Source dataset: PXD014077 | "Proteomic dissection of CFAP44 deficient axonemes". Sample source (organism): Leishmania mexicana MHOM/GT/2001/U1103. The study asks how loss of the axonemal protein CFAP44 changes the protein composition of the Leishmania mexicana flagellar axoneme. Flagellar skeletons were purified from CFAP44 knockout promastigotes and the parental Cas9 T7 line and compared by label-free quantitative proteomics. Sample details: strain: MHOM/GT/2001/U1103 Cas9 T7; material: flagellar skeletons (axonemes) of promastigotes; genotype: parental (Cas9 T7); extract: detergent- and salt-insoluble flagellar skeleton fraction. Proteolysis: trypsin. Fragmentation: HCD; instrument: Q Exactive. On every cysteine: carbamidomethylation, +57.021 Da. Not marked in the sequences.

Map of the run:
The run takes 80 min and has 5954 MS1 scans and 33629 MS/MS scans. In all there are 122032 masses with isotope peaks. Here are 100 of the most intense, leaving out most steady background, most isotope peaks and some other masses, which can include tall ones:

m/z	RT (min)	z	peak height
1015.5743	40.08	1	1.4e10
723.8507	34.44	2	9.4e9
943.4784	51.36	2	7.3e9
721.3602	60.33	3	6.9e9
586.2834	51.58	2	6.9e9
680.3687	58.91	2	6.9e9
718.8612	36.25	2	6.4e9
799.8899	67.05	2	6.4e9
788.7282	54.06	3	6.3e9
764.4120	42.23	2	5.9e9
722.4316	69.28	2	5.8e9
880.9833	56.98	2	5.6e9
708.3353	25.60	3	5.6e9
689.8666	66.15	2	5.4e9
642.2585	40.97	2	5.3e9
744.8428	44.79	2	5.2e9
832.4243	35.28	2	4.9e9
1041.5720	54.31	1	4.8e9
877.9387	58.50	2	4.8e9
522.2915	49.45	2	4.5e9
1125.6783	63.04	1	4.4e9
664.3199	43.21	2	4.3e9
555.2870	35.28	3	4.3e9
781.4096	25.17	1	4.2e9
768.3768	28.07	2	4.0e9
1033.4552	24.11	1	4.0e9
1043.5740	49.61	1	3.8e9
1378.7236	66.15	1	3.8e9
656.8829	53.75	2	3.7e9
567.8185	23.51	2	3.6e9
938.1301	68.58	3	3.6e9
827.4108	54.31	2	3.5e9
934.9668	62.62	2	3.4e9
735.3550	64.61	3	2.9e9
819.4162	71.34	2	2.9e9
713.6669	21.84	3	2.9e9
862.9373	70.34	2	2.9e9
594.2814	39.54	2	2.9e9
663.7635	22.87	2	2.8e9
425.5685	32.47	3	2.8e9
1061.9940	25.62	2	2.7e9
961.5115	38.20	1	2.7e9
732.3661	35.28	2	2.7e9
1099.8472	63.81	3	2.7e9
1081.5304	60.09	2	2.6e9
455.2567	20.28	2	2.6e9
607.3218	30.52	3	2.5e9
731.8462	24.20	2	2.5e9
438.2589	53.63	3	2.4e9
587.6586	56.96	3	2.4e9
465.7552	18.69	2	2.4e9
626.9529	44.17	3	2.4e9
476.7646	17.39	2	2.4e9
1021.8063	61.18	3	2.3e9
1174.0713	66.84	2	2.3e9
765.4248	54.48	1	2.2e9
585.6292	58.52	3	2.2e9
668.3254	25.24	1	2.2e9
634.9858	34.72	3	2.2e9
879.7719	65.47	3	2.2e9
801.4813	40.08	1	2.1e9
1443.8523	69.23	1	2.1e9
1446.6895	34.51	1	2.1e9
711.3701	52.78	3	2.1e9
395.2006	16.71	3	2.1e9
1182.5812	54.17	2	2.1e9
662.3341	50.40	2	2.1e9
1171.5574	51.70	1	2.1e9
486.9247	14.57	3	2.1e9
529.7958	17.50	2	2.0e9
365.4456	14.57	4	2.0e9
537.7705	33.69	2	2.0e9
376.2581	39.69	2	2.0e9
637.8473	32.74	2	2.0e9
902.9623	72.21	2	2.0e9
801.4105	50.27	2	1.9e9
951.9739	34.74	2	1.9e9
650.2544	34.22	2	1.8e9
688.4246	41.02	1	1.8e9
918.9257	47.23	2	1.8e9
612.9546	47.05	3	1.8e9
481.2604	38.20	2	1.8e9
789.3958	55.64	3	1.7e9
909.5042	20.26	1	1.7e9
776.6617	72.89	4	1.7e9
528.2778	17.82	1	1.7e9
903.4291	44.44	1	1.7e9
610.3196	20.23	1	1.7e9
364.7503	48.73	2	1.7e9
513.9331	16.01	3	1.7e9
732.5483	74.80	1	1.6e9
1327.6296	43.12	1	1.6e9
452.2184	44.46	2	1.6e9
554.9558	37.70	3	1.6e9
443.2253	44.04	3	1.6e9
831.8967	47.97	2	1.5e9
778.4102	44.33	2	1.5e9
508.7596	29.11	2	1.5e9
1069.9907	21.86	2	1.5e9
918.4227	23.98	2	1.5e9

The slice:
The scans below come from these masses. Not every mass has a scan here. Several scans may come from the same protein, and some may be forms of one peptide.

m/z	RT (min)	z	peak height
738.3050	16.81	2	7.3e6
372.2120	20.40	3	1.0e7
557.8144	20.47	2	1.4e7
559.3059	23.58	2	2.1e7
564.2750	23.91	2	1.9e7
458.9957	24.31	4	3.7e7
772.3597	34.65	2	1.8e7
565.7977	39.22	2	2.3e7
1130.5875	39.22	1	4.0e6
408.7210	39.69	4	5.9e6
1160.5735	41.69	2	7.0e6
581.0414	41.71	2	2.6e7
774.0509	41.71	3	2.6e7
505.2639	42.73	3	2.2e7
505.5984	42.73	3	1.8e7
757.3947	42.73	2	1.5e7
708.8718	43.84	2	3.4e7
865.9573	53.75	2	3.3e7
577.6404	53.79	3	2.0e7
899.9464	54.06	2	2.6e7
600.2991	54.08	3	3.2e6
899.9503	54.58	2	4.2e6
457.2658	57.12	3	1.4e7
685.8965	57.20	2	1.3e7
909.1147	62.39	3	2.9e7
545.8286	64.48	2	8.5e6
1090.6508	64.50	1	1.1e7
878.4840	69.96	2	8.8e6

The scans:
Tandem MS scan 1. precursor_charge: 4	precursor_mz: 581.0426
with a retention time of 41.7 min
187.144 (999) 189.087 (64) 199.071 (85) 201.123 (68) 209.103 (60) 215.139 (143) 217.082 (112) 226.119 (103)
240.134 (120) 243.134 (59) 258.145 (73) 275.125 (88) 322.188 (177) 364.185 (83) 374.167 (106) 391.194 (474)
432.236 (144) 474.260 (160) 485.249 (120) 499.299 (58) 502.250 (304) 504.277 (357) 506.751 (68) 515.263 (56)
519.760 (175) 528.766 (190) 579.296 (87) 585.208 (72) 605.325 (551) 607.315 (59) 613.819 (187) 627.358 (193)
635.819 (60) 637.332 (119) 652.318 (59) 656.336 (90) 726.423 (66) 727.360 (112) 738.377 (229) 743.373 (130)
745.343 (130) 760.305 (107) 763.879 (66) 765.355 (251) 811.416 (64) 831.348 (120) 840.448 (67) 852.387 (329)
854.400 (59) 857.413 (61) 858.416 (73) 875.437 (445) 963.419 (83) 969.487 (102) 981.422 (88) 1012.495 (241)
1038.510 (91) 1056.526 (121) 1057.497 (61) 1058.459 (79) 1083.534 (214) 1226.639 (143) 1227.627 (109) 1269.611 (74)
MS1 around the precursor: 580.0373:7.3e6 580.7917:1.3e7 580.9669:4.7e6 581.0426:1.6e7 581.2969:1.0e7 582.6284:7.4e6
Ranking:
#1 GVAHHPQLESLGLESCTISER selected as M+1 - 99%
From: Uncharacterized protein (LMXM_23_0150, E9AW16)
Explained peaks:
- 187.14: int(TI-CO)
- 189.09: int(ES-CO)
- 199.07: int(ES-H2O)
- 201.12: int(SL)
- 209.10: int(AH)
- 215.14: int(TI)
- 217.08: int(ES)
- 226.12: int(PQ)
- 240.13: int(SLG-H2O)
- 243.13: int(LE)
- 258.15: int(SLG)
- 275.13: int(HH)
- 364.19: b7(2+)
- 374.17: y3-NH3
- 391.19: y3
- 474.26: a5
- 485.25: b9(2+)
- 502.25: b5
- 504.28: y4
- 519.76: b10-H2O(2+)
- 528.77: b10(2+)
- 605.33: y5
- 613.82: b12(2+)
- 727.36: b7
- 765.36: y6
- 840.45: b8
- 852.39: y7
- 858.42: b16(2+)
- 963.42: y8-H2O
- 969.49: b9
- 981.42: y8
- 1038.51: b10-H2O
- 1056.53: b10
- 1226.64: b12

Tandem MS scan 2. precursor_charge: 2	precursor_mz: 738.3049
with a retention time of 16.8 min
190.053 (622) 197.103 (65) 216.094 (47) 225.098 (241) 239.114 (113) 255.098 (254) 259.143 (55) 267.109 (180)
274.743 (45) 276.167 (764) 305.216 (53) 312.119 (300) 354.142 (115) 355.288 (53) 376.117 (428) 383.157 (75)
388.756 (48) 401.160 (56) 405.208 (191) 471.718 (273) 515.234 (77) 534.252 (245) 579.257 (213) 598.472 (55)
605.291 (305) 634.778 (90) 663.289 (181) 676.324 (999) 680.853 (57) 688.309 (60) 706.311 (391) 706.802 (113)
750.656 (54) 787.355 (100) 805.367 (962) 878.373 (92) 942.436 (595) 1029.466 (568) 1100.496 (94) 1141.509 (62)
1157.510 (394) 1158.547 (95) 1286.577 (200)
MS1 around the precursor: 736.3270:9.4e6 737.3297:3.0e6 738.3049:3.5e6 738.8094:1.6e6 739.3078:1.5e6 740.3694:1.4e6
Ranking:
#1 [Acetyl]-M[Oxidation]EGASHEAAEETR - 99%
From: ATP-binding cassette protein (LMXM_32_0310, E9B3L1)
Explained peaks:
- 190.05: b1
- 197.10: int(SH-CO)
- 225.10: int(SH)
- 239.11: int(HE-CO)
- 255.10: b2-CH4SO
- 259.14: y2-NH3
- 267.11: int(HE)
- 276.17: y2
- 312.12: b3-CH4SO
- 354.14: int(SHE)
- 376.12: b3
- 383.16: b4-CH4SO
- 405.21: y3
- 471.72: y8(2+)
- 515.23: y9(2+)
- 534.25: y4
- 579.26: y11(2+)
- 605.29: y5
- 634.78: y12-H2O(2+)
- 676.32: y6
- 706.31: p-CH4SO(2+)
- 787.36: y7-H2O
- 805.37: y7
- 942.44: y8
- 1029.47: y9
- 1100.50: y10
- 1157.51: y11

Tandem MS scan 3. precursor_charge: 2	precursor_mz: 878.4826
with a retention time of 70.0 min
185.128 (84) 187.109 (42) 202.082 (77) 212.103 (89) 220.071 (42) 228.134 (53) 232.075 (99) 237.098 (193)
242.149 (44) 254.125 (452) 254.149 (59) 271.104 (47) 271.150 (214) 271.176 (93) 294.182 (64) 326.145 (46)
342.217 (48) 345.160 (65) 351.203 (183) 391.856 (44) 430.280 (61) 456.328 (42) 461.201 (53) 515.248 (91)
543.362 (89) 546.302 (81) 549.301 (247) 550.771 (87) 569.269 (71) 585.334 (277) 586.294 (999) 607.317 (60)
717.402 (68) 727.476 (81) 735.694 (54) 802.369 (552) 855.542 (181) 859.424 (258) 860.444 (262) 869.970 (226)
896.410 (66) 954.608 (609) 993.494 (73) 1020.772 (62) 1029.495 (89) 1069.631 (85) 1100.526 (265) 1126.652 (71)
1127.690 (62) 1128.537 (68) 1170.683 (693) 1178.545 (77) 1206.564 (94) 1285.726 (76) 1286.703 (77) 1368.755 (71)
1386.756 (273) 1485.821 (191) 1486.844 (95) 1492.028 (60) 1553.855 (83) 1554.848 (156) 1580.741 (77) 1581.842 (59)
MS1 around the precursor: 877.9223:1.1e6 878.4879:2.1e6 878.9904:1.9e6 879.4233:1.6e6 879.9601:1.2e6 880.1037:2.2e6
Ranking:
#1 NRVTDTDVQAILAALR - 90%
From: Uncharacterized protein (LMXM_23_0150, E9AW16)
Explained peaks:
- 185.13: int(AI)
- 228.13: int(VQ)
- 254.13: b2-NH3
- 271.15: b2
- 271.18: y2-NH3
- 342.22: y3-NH3
- 430.28: y4
- 515.25: b9(2+)
- 543.36: y5
- 550.77: b10(2+)
- 569.27: b5-NH3
- 586.29: b5
- 607.32: b11(2+)
- 727.48: y7
- 802.37: b7
- 855.54: y8
- 869.97: p-NH3(2+)
- 954.61: y9
- 1029.50: b9
- 1069.63: y10
- 1100.53: b10
- 1170.68: y11
- 1285.73: y12
- 1368.76: y13-H2O
- 1386.76: y13
- 1485.82: y14
- 1553.86: a15
- 1581.84: b15

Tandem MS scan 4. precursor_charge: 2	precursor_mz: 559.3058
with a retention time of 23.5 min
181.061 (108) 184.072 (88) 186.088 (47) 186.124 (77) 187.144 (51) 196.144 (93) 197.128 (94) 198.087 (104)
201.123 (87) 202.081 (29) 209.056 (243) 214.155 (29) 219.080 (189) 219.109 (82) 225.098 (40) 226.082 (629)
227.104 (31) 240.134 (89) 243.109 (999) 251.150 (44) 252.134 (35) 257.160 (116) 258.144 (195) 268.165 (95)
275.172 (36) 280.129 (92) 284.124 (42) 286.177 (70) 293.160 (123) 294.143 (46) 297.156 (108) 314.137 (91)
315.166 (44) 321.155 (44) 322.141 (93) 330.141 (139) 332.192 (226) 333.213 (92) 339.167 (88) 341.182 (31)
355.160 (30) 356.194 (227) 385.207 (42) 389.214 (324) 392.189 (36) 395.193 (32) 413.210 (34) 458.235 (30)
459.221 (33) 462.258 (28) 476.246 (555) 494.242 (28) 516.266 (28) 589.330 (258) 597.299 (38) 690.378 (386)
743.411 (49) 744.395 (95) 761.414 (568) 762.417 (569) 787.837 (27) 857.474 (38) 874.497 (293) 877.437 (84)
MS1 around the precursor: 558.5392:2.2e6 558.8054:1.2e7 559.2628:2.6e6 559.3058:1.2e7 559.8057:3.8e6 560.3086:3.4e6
Ranking:
#1 NQIATLSGGQK selected as M+1 - 99%
From: ATP-binding cassette protein (LMXM_32_0310, E9B3L1)
Explained peaks:
- 184.07: int(SGG-H2O)
- 186.09: int(GQ)
- 201.12: int(LS)
- 202.08: int(SGG)
- 225.10: b2-H2O
- 226.08: b2-NH3
- 243.11: b2
- 257.16: y2-H2O
- 258.14: y2-NH3
- 268.17: int(IAT-H2O)
- 275.17: y2
- 286.18: int(IAT)
- 315.17: y3-NH3
- 330.14: int(SGGQ)
- 332.19: y3
- 339.17: b3-NH3
- 356.19: b3
- 389.21: y4
- 458.24: y5-H2O
- 459.22: y5-NH3
- 476.25: y5
- 589.33: y6
- 690.38: y7
- 743.41: y8-H2O
- 744.40: y8-NH3
- 761.41: y8
- 762.42: y8 isotope
- 857.47: y9-NH3
- 874.50: y9

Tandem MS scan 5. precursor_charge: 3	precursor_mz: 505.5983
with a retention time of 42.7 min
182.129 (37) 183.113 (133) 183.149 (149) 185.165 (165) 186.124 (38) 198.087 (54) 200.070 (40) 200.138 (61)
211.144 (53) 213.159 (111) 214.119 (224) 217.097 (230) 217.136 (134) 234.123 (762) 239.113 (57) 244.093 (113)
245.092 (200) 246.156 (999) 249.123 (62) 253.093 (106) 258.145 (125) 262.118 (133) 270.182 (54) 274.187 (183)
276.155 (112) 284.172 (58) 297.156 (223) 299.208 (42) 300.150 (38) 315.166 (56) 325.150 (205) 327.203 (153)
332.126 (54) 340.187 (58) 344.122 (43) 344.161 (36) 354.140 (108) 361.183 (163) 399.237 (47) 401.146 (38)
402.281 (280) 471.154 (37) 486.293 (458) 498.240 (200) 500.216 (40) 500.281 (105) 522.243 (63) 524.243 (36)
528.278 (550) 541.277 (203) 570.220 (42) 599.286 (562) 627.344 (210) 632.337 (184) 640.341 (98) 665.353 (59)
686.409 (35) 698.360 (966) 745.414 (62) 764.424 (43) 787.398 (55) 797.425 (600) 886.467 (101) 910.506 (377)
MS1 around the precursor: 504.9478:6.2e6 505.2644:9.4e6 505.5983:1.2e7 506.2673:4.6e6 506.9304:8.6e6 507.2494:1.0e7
Ranking:
#1 NFEGGVLVVTHDAR selected as M+1 - 99%
From: ATP-binding cassette protein (LMXM_32_0310, E9B3L1)
Explained peaks:
- 185.17: int(VL-CO)
- 213.16: int(VL)
- 214.12: int(GGV)
- 234.12: a2
- 239.11: int(TH)
- 244.09: int(EGG)
- 245.09: b2-NH3
- 246.16: y2
- 253.09: int(HD)
- 262.12: b2
- 270.18: int(GVL)
- 300.15: y5(2+)
- 327.20: int(GGVL)
- 344.16: y3-NH3
- 354.14: int(THD)
- 361.18: y3
- 498.24: y4
- 599.29: y5
- 698.36: y6
- 797.43: y7
- 910.51: y8

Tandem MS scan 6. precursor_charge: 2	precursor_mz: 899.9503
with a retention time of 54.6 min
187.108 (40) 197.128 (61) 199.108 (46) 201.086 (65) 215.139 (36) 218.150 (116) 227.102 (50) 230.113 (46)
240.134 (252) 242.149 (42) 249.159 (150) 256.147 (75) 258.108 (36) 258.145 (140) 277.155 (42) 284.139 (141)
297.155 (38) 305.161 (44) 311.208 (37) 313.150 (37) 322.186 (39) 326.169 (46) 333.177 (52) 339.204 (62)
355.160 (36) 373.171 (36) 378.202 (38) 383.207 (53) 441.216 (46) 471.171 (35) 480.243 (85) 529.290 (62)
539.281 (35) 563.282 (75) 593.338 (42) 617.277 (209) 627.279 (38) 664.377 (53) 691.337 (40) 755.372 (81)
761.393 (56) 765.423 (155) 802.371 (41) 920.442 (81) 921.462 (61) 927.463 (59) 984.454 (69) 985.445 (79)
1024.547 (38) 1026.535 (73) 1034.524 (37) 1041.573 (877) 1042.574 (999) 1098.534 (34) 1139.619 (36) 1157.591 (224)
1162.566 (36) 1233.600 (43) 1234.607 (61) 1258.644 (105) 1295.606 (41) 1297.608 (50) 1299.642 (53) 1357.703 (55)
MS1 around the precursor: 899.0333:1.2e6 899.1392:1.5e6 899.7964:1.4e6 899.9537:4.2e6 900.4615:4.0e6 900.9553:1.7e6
Ranking:
#1 TPVECIQALGIPEEDK - 60%
From: ATP-binding cassette protein (LMXM_32_0310, E9B3L1), if the peptide is right
Explained peaks:
- 199.11: b2
- 373.17: y3-H2O
- 617.28: y5

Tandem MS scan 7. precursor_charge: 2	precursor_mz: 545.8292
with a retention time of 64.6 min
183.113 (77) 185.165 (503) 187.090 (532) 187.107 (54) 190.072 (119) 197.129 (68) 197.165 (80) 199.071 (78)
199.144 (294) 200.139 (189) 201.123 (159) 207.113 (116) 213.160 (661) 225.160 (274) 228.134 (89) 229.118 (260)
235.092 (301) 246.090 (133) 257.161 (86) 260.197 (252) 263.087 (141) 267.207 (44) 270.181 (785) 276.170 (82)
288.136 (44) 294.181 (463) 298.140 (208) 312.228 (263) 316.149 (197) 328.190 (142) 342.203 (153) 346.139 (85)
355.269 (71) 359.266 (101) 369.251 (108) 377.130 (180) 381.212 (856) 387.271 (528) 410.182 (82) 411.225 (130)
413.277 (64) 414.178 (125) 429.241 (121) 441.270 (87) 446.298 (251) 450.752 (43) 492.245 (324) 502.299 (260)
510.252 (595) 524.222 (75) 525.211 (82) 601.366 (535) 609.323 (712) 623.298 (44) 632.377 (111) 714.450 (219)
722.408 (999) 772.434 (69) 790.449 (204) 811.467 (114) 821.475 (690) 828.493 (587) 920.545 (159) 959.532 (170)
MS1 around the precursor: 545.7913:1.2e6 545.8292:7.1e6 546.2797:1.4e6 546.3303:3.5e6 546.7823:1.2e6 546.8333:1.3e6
Ranking:
#1 GLVVLVESFK - 99%
From: Uncharacterized protein (LMXM_23_0150, E9AW16)
Explained peaks:
- 270.18: b3
- 276.17: y2-H2O
- 294.18: y2
- 298.14: int(VES-H2O)
- 312.23: int(LVV)
- 316.15: int(VES)
- 342.20: int(LVE)
- 369.25: b4
- 381.21: y3
- 441.27: int(VLVE)
- 492.25: y4-H2O
- 510.25: y4
- 609.32: y5
- 722.41: y6
- 821.48: y7
- 920.55: y8
Another precursor seems to contribute: MMNIVDLVR (2+), giving b2 263.09, b3 377.13, y3 387.27, y4 502.30, y5 601.37, y6 714.45, y7 828.49, y8 959.53

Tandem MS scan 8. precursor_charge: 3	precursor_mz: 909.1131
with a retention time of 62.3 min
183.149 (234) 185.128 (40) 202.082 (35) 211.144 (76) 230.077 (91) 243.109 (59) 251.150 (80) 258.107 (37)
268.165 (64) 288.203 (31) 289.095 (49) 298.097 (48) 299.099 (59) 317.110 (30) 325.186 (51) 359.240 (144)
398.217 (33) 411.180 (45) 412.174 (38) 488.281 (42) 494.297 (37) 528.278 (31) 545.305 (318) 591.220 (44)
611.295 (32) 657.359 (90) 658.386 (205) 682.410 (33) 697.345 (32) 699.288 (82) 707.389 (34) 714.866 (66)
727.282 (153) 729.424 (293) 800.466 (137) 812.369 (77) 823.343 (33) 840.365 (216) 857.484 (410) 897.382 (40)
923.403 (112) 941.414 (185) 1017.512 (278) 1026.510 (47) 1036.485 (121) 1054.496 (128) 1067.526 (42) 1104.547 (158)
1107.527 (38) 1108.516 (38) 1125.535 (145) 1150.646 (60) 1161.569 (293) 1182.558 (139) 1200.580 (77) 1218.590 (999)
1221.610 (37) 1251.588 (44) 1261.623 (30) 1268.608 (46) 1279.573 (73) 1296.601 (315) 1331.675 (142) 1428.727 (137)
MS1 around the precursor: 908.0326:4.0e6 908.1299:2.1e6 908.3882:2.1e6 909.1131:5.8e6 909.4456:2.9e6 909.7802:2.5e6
Ranking:
#1 NDSLCHLTLAGNPLGGSCGAALGEALR selected as M+1 - 99%
From: Uncharacterized protein (LMXM_23_0150, E9AW16)
Explained peaks:
- 183.15: int(PL-CO)
- 185.13: int(LA)
- 202.08: a2
- 211.14: int(PL)
- 230.08: b2
- 243.11: int(AGN)
- 251.15: int(HL)
- 258.11: int(GEA)
- 268.17: int(PLG)
- 288.20: y2
- 289.10: int(CGA)
- 298.10: int(CH)
- 299.10: b3-H2O
- 317.11: b3
- 325.19: int(NPL)
- 359.24: y3
- 411.18: int(LCH)
- 412.17: b7-NH3(2+)
- 488.28: y4
- 528.28: y5-NH3
- 545.31: y5
- 658.39: y6
- 699.29: a6
- 714.87: y15(2+)
- 727.28: b6
- 729.42: y7
- 800.47: y8
- 812.37: a7
- 823.34: b7-NH3
- 840.37: b7
- 857.48: y9
- 923.40: b8-H2O
- 941.41: b8
- 1017.51: y10
- 1026.51: a9
- 1036.49: b9-H2O
- 1054.50: b9
- 1104.55: y11
- 1107.53: b10-H2O
- 1108.52: b10-NH3
- 1125.54: b10
- 1161.57: y12
- 1182.56: b11
- 1200.58: y13-H2O
- 1218.59: y13
- 1268.61: a12
- 1279.57: b12-NH3
- 1296.60: b12
- 1331.68: y14
- 1428.73: y15

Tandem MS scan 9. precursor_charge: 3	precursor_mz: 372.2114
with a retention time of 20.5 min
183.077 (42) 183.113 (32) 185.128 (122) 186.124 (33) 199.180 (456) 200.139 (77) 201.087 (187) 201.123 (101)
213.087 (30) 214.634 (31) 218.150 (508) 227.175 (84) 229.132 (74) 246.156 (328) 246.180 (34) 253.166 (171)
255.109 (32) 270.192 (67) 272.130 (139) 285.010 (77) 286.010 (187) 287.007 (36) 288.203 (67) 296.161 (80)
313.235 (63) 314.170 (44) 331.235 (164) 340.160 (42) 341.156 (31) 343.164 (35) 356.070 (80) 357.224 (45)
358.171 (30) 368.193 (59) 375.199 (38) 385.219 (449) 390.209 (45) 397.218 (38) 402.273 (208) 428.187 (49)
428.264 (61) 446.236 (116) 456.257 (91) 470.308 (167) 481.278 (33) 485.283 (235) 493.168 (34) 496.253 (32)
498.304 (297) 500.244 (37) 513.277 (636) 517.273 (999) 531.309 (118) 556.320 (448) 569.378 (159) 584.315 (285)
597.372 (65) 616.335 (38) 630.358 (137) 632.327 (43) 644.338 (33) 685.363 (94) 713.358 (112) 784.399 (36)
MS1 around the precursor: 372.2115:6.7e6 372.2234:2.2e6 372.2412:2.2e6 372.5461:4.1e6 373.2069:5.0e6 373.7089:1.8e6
Ranking:
#1 LRDAGAEALAK - 99%
From: Uncharacterized protein (LMXM_23_0150, E9AW16)
Explained peaks:
- 200.14: y2-H2O
- 201.12: y2-NH3
- 218.15: y2
- 253.17: b2-NH3
- 270.19: b2
- 296.16: int(EAL-H2O)
- 314.17: int(EAL)
- 331.24: y3
- 357.22: a3
- 368.19: b3-NH3
- 385.22: b3
- 402.27: y4
- 428.26: a4
- 456.26: b4
- 485.28: a5
- 496.25: b5-NH3
- 513.28: b5
- 531.31: y5
- 556.32: a6
- 584.32: b6
- 685.36: a7
- 713.36: b7
- 784.40: b8
Another precursor seems to contribute: LIAAEAR (2+), giving b2 227.18, y2 246.16, y3 375.20, y4 446.24, y5 517.27, y6 630.36

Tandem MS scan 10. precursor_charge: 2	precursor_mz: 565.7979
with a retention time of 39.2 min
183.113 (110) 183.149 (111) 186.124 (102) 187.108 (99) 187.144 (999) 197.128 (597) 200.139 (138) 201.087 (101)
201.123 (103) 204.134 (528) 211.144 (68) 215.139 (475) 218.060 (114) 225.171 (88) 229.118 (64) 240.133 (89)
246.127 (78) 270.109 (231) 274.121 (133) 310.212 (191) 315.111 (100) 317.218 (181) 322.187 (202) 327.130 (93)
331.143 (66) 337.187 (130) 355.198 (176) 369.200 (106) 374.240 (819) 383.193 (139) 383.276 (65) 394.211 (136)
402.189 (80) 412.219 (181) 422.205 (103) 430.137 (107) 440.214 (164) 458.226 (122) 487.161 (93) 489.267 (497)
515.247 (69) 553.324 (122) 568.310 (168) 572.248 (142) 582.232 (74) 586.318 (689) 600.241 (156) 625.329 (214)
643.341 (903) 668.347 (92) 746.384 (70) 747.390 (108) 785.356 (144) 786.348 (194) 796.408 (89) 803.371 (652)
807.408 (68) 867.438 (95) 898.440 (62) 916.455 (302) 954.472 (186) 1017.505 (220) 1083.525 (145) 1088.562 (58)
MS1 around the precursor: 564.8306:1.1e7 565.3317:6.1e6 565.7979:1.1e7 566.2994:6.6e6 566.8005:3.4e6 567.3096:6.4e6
Ranking:
#1 ITLCGPN[Deamidated]GIGK - 99%
From: ATP-binding cassette protein (LMXM_32_0310, E9B3L1)
Explained peaks:
- 186.12: y2-H2O
- 187.11: y2-NH3
- 187.14: a2
- 197.13: b2-H2O
- 204.13: y2
- 215.14: b2
- 218.06: int(CG)
- 246.13: int(LC-CO)
- 270.11: int(GPN[Deamidated])
- 274.12: int(LC)
- 310.21: b3-H2O
- 315.11: int(CGP)
- 317.22: y3
- 327.13: int(GPN[Deamidated]G)
- 331.14: int(LCG)
- 374.24: y4
- 383.19: int(PN[Deamidated]GI)
- 402.19: y8(2+)
- 430.14: int(CGPN[Deamidated])
- 440.21: int(PN[Deamidated]GIG)
- 489.27: y5
- 586.32: y6
- 643.34: y7
- 786.35: y8-NH3
- 803.37: y8
- 916.46: y9
- 1017.51: y10

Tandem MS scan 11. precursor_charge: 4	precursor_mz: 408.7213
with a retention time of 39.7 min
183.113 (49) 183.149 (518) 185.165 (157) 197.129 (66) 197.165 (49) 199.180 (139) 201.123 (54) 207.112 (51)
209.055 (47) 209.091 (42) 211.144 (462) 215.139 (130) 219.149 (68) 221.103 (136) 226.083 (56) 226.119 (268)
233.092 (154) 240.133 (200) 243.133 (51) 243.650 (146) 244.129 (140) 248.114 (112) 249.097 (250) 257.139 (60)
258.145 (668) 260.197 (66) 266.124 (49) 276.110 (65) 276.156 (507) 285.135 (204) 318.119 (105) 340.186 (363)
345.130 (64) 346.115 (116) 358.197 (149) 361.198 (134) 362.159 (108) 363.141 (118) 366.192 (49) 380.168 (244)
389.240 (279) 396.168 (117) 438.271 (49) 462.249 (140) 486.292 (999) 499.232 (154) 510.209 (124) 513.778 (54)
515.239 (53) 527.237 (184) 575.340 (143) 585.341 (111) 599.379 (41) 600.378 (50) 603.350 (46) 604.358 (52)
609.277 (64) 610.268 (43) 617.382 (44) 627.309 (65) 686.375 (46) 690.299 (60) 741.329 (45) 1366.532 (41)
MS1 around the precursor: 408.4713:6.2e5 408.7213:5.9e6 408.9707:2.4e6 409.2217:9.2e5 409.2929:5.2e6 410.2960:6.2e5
Ranking:
#1 YNQHFVDKLPLEK selected as M+1 - 90%
From: ATP-binding cassette protein (LMXM_32_0310, E9B3L1)
Explained peaks:
- 243.65: y4(2+)
- 258.15: y2-H2O
- 276.16: y2
- 340.19: int(PLE)
- 380.17: int(NQH)
- 389.24: y3
- 486.29: y4
- 499.23: int(HFVD)
- 527.24: int(NQHF)
- 599.38: y5
- 600.38: y5 isotope
- 690.30: b5

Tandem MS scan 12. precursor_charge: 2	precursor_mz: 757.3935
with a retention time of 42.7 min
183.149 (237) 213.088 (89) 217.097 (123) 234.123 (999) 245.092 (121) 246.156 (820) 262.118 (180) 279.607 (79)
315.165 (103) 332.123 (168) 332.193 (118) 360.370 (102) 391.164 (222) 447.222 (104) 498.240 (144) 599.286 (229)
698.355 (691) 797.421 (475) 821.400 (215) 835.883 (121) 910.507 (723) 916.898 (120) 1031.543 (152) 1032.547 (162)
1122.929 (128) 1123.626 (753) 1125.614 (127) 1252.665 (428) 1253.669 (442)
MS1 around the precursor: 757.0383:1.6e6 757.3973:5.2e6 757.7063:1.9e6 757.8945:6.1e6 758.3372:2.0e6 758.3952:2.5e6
Ranking:
#1 NFEGGVLVVTHDAR - 99%
From: ATP-binding cassette protein (LMXM_32_0310, E9B3L1)
Explained peaks:
- 234.12: a2
- 245.09: b2-NH3
- 246.16: y2
- 262.12: b2
- 391.16: b3
- 498.24: y4
- 599.29: y5
- 698.36: y6
- 797.42: y7
- 910.51: y8
- 1123.63: y11
- 1252.67: y12
- 1253.67: y12 isotope

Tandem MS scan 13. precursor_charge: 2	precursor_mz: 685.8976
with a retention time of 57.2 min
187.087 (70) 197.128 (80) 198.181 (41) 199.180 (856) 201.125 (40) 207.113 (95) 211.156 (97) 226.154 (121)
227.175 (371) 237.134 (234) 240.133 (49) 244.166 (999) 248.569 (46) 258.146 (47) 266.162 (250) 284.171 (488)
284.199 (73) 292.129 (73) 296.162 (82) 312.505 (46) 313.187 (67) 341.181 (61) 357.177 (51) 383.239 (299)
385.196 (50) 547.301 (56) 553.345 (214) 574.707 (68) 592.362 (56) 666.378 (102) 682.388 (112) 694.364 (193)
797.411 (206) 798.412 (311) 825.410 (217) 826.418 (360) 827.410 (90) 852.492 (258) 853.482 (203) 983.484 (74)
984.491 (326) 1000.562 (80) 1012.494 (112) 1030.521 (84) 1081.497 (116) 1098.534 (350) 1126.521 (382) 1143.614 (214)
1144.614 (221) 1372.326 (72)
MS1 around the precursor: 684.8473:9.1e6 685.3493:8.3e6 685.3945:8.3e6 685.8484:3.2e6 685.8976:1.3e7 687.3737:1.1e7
Ranking:
#1 LLGSFGLEGIVHK selected as M+1 - 99%
From: ATP-binding cassette protein (LMXM_32_0310, E9B3L1)
Explained peaks:
- 199.18: a2
- 227.18: b2
- 240.13: int(LGS-H2O)
- 258.15: int(LGS)
- 266.16: y2-H2O
- 284.17: y2
- 284.20: b3
- 292.13: int(GSF)
- 357.18: int(GLEG)
- 383.24: y3
- 553.35: y5
- 682.39: y6
- 852.49: y8
- 1143.61: y11
- 1144.61: y11 isotope

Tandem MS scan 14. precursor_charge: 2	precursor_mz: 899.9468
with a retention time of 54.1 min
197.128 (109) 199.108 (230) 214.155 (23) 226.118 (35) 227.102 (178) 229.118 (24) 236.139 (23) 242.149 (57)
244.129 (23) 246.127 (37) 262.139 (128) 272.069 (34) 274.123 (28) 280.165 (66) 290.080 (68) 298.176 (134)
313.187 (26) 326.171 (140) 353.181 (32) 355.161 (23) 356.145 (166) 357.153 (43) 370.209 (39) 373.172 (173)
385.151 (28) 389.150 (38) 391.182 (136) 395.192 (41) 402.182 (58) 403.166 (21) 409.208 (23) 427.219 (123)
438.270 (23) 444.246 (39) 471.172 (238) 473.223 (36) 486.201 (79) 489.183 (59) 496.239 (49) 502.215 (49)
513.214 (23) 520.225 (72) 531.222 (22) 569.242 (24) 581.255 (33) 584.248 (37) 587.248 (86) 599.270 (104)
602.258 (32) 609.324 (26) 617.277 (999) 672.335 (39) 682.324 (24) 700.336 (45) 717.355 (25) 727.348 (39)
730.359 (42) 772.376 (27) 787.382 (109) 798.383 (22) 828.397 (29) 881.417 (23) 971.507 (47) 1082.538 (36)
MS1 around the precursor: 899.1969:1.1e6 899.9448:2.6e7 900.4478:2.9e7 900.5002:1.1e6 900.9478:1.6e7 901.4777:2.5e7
Ranking:
#1 TPVECIQALGIPEEDK - 99%
From: ATP-binding cassette protein (LMXM_32_0310, E9B3L1)
Explained peaks:
- 197.13: int(PV)
- 199.11: b2
- 214.16: int(IQ-CO)
- 227.10: int(PE)
- 229.12: int(VE)
- 242.15: int(IQ)
- 244.13: y2-H2O
- 246.13: int(CI-CO)
- 262.14: y2
- 272.07: int(EC-H2O)
- 274.12: int(CI)
- 280.17: b3-H2O
- 290.08: int(EC)
- 298.18: b3
- 313.19: int(IQA)
- 326.17: int(PVE)
- 356.15: int(PEE)
- 370.21: int(QALG)
- 373.17: y3-H2O
- 385.15: int(ECI-H2O)
- 389.15: int(VEC)
- 391.18: y3
- 402.18: int(CIQ)
- 403.17: int(ECI)
- 409.21: b4-H2O
- 427.22: b4
- 471.17: int(PEED)
- 486.20: int(PVEC)
- 502.22: y4-H2O
- 520.23: y4
- 531.22: int(ECIQ)
- 569.24: b5-H2O
- 587.25: b5
- 599.27: y5-H2O
- 617.28: y5
- 672.34: a6
- 682.32: b6-H2O
- 700.34: b6
- 727.35: int(PVECIQ)
- 730.36: y6
- 787.38: y7
- 828.40: b7
- 881.42: b8-H2O
- 971.51: y9
- 1082.54: y10-NH3

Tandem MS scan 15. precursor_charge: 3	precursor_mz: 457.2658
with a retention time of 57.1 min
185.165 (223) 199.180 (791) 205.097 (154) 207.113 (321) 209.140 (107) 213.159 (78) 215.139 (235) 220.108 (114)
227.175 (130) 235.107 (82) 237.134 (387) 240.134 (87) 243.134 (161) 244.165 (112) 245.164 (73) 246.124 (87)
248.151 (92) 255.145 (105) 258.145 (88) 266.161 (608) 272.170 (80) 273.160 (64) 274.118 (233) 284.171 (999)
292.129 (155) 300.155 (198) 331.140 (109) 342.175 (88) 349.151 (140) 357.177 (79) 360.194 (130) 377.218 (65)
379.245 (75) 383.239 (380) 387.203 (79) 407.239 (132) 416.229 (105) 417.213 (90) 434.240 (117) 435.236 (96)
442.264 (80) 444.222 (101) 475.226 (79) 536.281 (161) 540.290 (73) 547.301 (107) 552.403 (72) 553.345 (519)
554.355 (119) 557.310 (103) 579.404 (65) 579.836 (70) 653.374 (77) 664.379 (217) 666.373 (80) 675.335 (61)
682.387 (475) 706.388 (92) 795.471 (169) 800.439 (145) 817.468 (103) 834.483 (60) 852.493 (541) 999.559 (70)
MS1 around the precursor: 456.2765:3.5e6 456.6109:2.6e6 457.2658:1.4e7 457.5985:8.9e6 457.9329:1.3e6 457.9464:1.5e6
Ranking:
#1 LLGSFGLEGIVHK - 99%
From: ATP-binding cassette protein (LMXM_32_0310, E9B3L1)
Explained peaks:
- 185.17: int(IV-CO)
- 199.18: a2
- 205.10: int(FG)
- 207.11: int(SF-CO)
- 209.14: int(VH-CO)
- 213.16: int(IV)
- 215.14: int(LE-CO)
- 227.18: b2
- 235.11: int(SF)
- 237.13: int(VH)
- 240.13: int(LGS-H2O)
- 243.13: int(LE)
- 258.15: int(LGS)
- 266.16: y2-H2O
- 274.12: int(GSF-H2O)
- 284.17: y2
- 292.13: int(GSF)
- 300.16: int(GLE)
- 349.15: int(GSFG)
- 357.18: int(GLEG)
- 383.24: y3
- 407.24: int(GIVH)
- 553.35: y5
- 557.31: b6-H2O
- 664.38: y6-H2O
- 682.39: y6
- 795.47: y7
- 834.48: y8-H2O
- 852.49: y8
- 999.56: y9

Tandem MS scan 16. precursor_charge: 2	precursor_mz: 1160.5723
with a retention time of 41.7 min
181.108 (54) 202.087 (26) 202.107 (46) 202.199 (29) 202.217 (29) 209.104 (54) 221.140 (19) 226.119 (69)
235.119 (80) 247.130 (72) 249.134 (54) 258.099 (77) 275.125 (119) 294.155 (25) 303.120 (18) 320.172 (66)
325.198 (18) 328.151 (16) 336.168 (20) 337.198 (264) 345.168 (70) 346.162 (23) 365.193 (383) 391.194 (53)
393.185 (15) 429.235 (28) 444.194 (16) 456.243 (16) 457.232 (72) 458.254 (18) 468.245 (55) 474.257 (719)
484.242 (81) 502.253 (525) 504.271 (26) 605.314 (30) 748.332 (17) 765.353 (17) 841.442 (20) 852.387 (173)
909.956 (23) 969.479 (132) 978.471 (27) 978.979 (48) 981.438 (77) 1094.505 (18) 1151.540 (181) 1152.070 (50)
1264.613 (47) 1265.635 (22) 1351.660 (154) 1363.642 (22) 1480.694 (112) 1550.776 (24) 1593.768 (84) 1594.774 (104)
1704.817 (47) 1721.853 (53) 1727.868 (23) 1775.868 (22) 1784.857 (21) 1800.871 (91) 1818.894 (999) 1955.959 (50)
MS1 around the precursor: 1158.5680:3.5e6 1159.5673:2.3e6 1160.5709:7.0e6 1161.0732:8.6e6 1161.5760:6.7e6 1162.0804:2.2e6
Ranking:
#1 GVAHHPQLESLGLESCTISER - 99%
From: Uncharacterized protein (LMXM_23_0150, E9AW16)
Explained peaks:
- 181.11: int(AH-CO)
- 209.10: int(AH)
- 226.12: int(PQ)
- 235.12: int(HP)
- 247.13: int(HH-CO)
- 275.13: int(HH)
- 337.20: a4
- 346.16: int(AHH)
- 365.19: b4
- 391.19: y3
- 468.25: int(PQLE)
- 474.26: a5
- 484.24: b5-H2O
- 502.25: b5
- 504.27: y4
- 605.31: y5
- 748.33: y6-NH3
- 765.35: y6
- 852.39: y7
- 909.96: y16(2+)
- 969.48: b9
- 978.47: y17(2+)
- 978.98: y17(2+) isotope
- 981.44: y8
- 1094.51: y9
- 1151.54: y10
- 1152.07: p-NH3(2+)
- 1264.61: y11
- 1351.66: y12
- 1480.69: y13
- 1593.77: y14
- 1594.77: y14 isotope
- 1704.82: y15-NH3
- 1721.85: y15
- 1800.87: y16-H2O
- 1818.89: y16
- 1955.96: y17

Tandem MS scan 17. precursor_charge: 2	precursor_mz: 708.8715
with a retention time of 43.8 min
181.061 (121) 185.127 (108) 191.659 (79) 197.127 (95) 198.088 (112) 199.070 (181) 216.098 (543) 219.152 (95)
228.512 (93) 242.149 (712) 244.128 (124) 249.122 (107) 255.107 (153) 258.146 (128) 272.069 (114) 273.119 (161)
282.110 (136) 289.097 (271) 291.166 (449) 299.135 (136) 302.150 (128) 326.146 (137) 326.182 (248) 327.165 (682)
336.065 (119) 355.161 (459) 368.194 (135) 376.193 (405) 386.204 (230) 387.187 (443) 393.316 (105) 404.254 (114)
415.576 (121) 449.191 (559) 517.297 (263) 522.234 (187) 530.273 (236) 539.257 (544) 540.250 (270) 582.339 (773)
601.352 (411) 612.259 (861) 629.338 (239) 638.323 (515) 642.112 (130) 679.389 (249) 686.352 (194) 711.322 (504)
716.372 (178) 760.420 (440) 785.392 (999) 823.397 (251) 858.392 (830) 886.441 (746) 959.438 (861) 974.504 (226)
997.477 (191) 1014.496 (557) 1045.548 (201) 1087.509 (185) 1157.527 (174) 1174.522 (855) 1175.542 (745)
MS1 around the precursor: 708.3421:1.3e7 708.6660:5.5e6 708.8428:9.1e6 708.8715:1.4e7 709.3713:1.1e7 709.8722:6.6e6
Ranking:
#1 QSGVADVTAALQEK - 90%
From: ATP-binding cassette protein (LMXM_32_0310, E9B3L1)
Explained peaks:
- 198.09: b2-H2O
- 199.07: b2-NH3
- 216.10: b2
- 255.11: b3-H2O
- 258.15: y2-H2O
- 273.12: b3
- 355.16: b4-NH3
- 386.20: y3-H2O
- 387.19: y3-NH3
- 517.30: y4
- 760.42: y7
- 1045.55: y10

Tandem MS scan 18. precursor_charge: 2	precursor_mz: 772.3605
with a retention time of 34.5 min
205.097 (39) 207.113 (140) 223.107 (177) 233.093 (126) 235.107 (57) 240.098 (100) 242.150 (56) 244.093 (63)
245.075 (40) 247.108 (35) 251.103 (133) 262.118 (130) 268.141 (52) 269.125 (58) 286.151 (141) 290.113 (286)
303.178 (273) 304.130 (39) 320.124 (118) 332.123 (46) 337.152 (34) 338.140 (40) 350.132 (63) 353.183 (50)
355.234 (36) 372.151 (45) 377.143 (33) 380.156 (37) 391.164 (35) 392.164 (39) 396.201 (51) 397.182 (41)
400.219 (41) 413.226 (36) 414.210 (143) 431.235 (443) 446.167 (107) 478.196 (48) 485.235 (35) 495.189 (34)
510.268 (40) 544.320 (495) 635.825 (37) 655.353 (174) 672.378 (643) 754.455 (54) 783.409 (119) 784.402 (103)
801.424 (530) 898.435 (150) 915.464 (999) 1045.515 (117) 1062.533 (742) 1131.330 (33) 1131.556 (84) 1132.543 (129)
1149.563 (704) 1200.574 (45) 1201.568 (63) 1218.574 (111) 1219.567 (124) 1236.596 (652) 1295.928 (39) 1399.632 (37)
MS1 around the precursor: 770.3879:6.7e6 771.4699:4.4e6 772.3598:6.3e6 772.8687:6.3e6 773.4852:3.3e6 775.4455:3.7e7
Ranking:
#1 GSYSSFNEQLQQR - 99%
From: ATP-binding cassette protein (LMXM_32_0310, E9B3L1)
Explained peaks:
- 207.11: int(SF-CO)
- 223.11: int(SY-CO)
- 233.09: int(SY-H2O)
- 235.11: int(SF)
- 242.15: int(QL)
- 244.09: int(NE)
- 251.10: int(SY)
- 262.12: int(FN)
- 286.15: y2-NH3
- 290.11: b3-H2O
- 303.18: y2
- 372.15: int(NEQ)
- 377.14: b4-H2O
- 391.16: int(FNE)
- 413.23: y3-H2O
- 414.21: y3-NH3
- 431.24: y3
- 478.20: int(SFNE)
- 485.24: int(NEQL)
- 544.32: y4
- 655.35: y5-NH3
- 672.38: y5
- 783.41: y6-H2O
- 801.42: y6
- 898.44: y7-NH3
- 915.46: y7
- 1045.52: y8-NH3
- 1062.53: y8
- 1131.56: y9-H2O
- 1132.54: y9-NH3
- 1149.56: y9
- 1219.57: y10-NH3
- 1236.60: y10

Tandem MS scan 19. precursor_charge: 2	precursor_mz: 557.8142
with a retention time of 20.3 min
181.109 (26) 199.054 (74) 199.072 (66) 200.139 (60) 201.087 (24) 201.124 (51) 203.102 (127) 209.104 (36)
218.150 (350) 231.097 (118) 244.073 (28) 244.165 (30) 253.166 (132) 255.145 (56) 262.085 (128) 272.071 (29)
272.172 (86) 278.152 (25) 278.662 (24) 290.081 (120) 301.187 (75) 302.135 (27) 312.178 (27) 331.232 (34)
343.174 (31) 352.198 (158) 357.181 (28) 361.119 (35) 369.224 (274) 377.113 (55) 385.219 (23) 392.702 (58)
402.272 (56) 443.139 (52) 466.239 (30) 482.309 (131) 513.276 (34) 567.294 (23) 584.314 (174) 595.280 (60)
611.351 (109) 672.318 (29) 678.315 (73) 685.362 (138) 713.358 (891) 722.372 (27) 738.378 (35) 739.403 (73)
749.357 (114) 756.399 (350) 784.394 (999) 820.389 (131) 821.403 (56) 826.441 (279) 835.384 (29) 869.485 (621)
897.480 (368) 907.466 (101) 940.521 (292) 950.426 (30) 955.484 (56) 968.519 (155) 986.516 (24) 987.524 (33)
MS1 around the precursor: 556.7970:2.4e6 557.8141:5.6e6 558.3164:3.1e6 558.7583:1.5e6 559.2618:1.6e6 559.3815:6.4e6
Same neutral mass as scan 9, in a different charge state and at about the same time. The peaks in common include that scan's b3, b5, b6, b7, b8, y2, y3 and y4.
Ranking:
#1 LRDAGAEALAK - 99%
From: Uncharacterized protein (LMXM_23_0150, E9AW16)
Explained peaks:
- 200.14: y2-H2O
- 201.09: int(AE)
- 201.12: y2-NH3
- 218.15: y2
- 253.17: b2-NH3
- 331.23: y3
- 343.17: int(RDA)
- 357.18: b7(2+)
- 385.22: b3
- 392.70: b8(2+)
- 402.27: y4
- 513.28: b5
- 567.29: b6-NH3
- 584.31: b6
- 685.36: a7
- 713.36: b7
- 756.40: a8
- 784.39: b8
- 869.49: a9
- 897.48: b9
- 940.52: a10
- 968.52: b10

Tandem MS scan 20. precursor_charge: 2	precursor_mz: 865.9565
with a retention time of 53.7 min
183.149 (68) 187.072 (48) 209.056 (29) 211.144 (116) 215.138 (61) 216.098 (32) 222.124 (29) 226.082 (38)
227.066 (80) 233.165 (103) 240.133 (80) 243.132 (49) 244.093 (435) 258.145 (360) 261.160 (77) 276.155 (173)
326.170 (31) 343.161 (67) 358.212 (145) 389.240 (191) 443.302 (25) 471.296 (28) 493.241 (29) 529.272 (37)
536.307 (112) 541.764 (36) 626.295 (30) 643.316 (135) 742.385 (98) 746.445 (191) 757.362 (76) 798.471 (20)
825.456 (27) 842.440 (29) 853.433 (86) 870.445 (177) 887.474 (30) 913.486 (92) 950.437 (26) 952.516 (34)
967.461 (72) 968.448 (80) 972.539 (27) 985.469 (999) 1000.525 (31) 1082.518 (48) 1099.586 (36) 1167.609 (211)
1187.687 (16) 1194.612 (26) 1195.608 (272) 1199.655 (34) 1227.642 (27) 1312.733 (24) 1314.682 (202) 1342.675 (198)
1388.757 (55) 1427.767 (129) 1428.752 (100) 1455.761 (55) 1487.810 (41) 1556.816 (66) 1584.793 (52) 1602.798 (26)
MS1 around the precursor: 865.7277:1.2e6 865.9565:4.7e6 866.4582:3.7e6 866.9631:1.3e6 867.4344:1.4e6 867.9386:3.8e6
Ranking:
#1 DQVNSGRLDPLFLEK - 99%
From: ATP-binding cassette protein (LMXM_32_0310, E9B3L1)
Explained peaks:
- 183.15: int(PL-CO)
- 211.14: int(PL)
- 215.14: int(LE-CO)
- 216.10: a2
- 226.08: b2-H2O
- 227.07: b2-NH3
- 233.17: int(LF-CO)
- 243.13: int(LE)
- 244.09: b2
- 258.15: y2-H2O
- 261.16: int(LF)
- 276.16: y2
- 326.17: int(LDP)
- 343.16: b3
- 358.21: int(PLF)
- 389.24: y3
- 471.30: int(PLFL)
- 493.24: b9(2+)
- 536.31: y4
- 541.76: b10(2+)
- 746.45: y6
- 757.36: b7
- 870.45: b8
- 967.46: b9-H2O
- 968.45: b9-NH3
- 985.47: b9
- 1082.52: b10
- 1167.61: a11
- 1187.69: y10
- 1195.61: b11
- 1314.68: a12
- 1342.68: b12
- 1388.76: y12
- 1427.77: a13
- 1455.76: b13
- 1487.81: y13
- 1556.82: a14
- 1584.79: b14

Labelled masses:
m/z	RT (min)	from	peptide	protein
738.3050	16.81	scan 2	[Acetyl]-M[Oxidation]EGASHEAAEETR	ATP-binding cassette protein (E9B3L1)
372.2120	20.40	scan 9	LRDAGAEALAK	Uncharacterized protein (E9AW16)
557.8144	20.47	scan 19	LRDAGAEALAK	Uncharacterized protein (E9AW16)
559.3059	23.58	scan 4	NQIATLSGGQK selected as M+1	ATP-binding cassette protein (E9B3L1)
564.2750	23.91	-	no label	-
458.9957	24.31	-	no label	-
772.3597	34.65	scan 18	GSYSSFNEQLQQR	ATP-binding cassette protein (E9B3L1)
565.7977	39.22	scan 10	ITLCGPN[Deamidated]GIGK	ATP-binding cassette protein (E9B3L1)
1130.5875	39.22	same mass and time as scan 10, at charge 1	ITLCGPN[Deamidated]GIGK	ATP-binding cassette protein (E9B3L1)
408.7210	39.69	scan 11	YNQHFVDKLPLEK selected as M+1	ATP-binding cassette protein (E9B3L1)
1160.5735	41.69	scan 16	GVAHHPQLESLGLESCTISER	Uncharacterized protein (E9AW16)
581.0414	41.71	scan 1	GVAHHPQLESLGLESCTISER selected as M+1	Uncharacterized protein (E9AW16)
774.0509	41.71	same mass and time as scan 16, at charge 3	GVAHHPQLESLGLESCTISER	Uncharacterized protein (E9AW16)
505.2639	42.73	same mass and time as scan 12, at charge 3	NFEGGVLVVTHDAR	ATP-binding cassette protein (E9B3L1)
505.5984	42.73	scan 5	NFEGGVLVVTHDAR selected as M+1	ATP-binding cassette protein (E9B3L1)
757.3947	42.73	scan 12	NFEGGVLVVTHDAR	ATP-binding cassette protein (E9B3L1)
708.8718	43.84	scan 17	QSGVADVTAALQEK	ATP-binding cassette protein (E9B3L1)
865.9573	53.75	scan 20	DQVNSGRLDPLFLEK	ATP-binding cassette protein (E9B3L1)
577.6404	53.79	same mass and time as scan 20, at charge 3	DQVNSGRLDPLFLEK	ATP-binding cassette protein (E9B3L1)
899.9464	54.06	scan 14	TPVECIQALGIPEEDK	ATP-binding cassette protein (E9B3L1)
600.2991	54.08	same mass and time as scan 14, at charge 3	TPVECIQALGIPEEDK	ATP-binding cassette protein (E9B3L1)
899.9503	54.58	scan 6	TPVECIQALGIPEEDK (uncertain)	ATP-binding cassette protein (E9B3L1), if the peptide is right
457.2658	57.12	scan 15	LLGSFGLEGIVHK	ATP-binding cassette protein (E9B3L1)
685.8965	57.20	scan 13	LLGSFGLEGIVHK selected as M+1	ATP-binding cassette protein (E9B3L1)
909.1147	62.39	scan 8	NDSLCHLTLAGNPLGGSCGAALGEALR selected as M+1	Uncharacterized protein (E9AW16)
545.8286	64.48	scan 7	GLVVLVESFK	Uncharacterized protein (E9AW16)
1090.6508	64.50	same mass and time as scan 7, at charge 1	GLVVLVESFK	Uncharacterized protein (E9AW16)
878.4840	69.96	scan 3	NRVTDTDVQAILAALR	Uncharacterized protein (E9AW16)

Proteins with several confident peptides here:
- Scans 1, 3, 7, 8, 9, 16 and 19: 5 peptides of Uncharacterized protein (LMXM_23_0150, E9AW16). These scans cover residues 42-57, 116-142 and 273-314 of its 366 residues.
- Scans 2, 4, 5, 10, 11, 12, 13, 14, 15, 17, 18 and 20: 10 peptides of ATP-binding cassette protein (LMXM_32_0310, E9B3L1). These scans cover residues 1-13, 304-316, 350-364, 415-425, 454-482, 486-509, 548-561 and 622-635 of its 668 residues. Scan 6 may belong here too.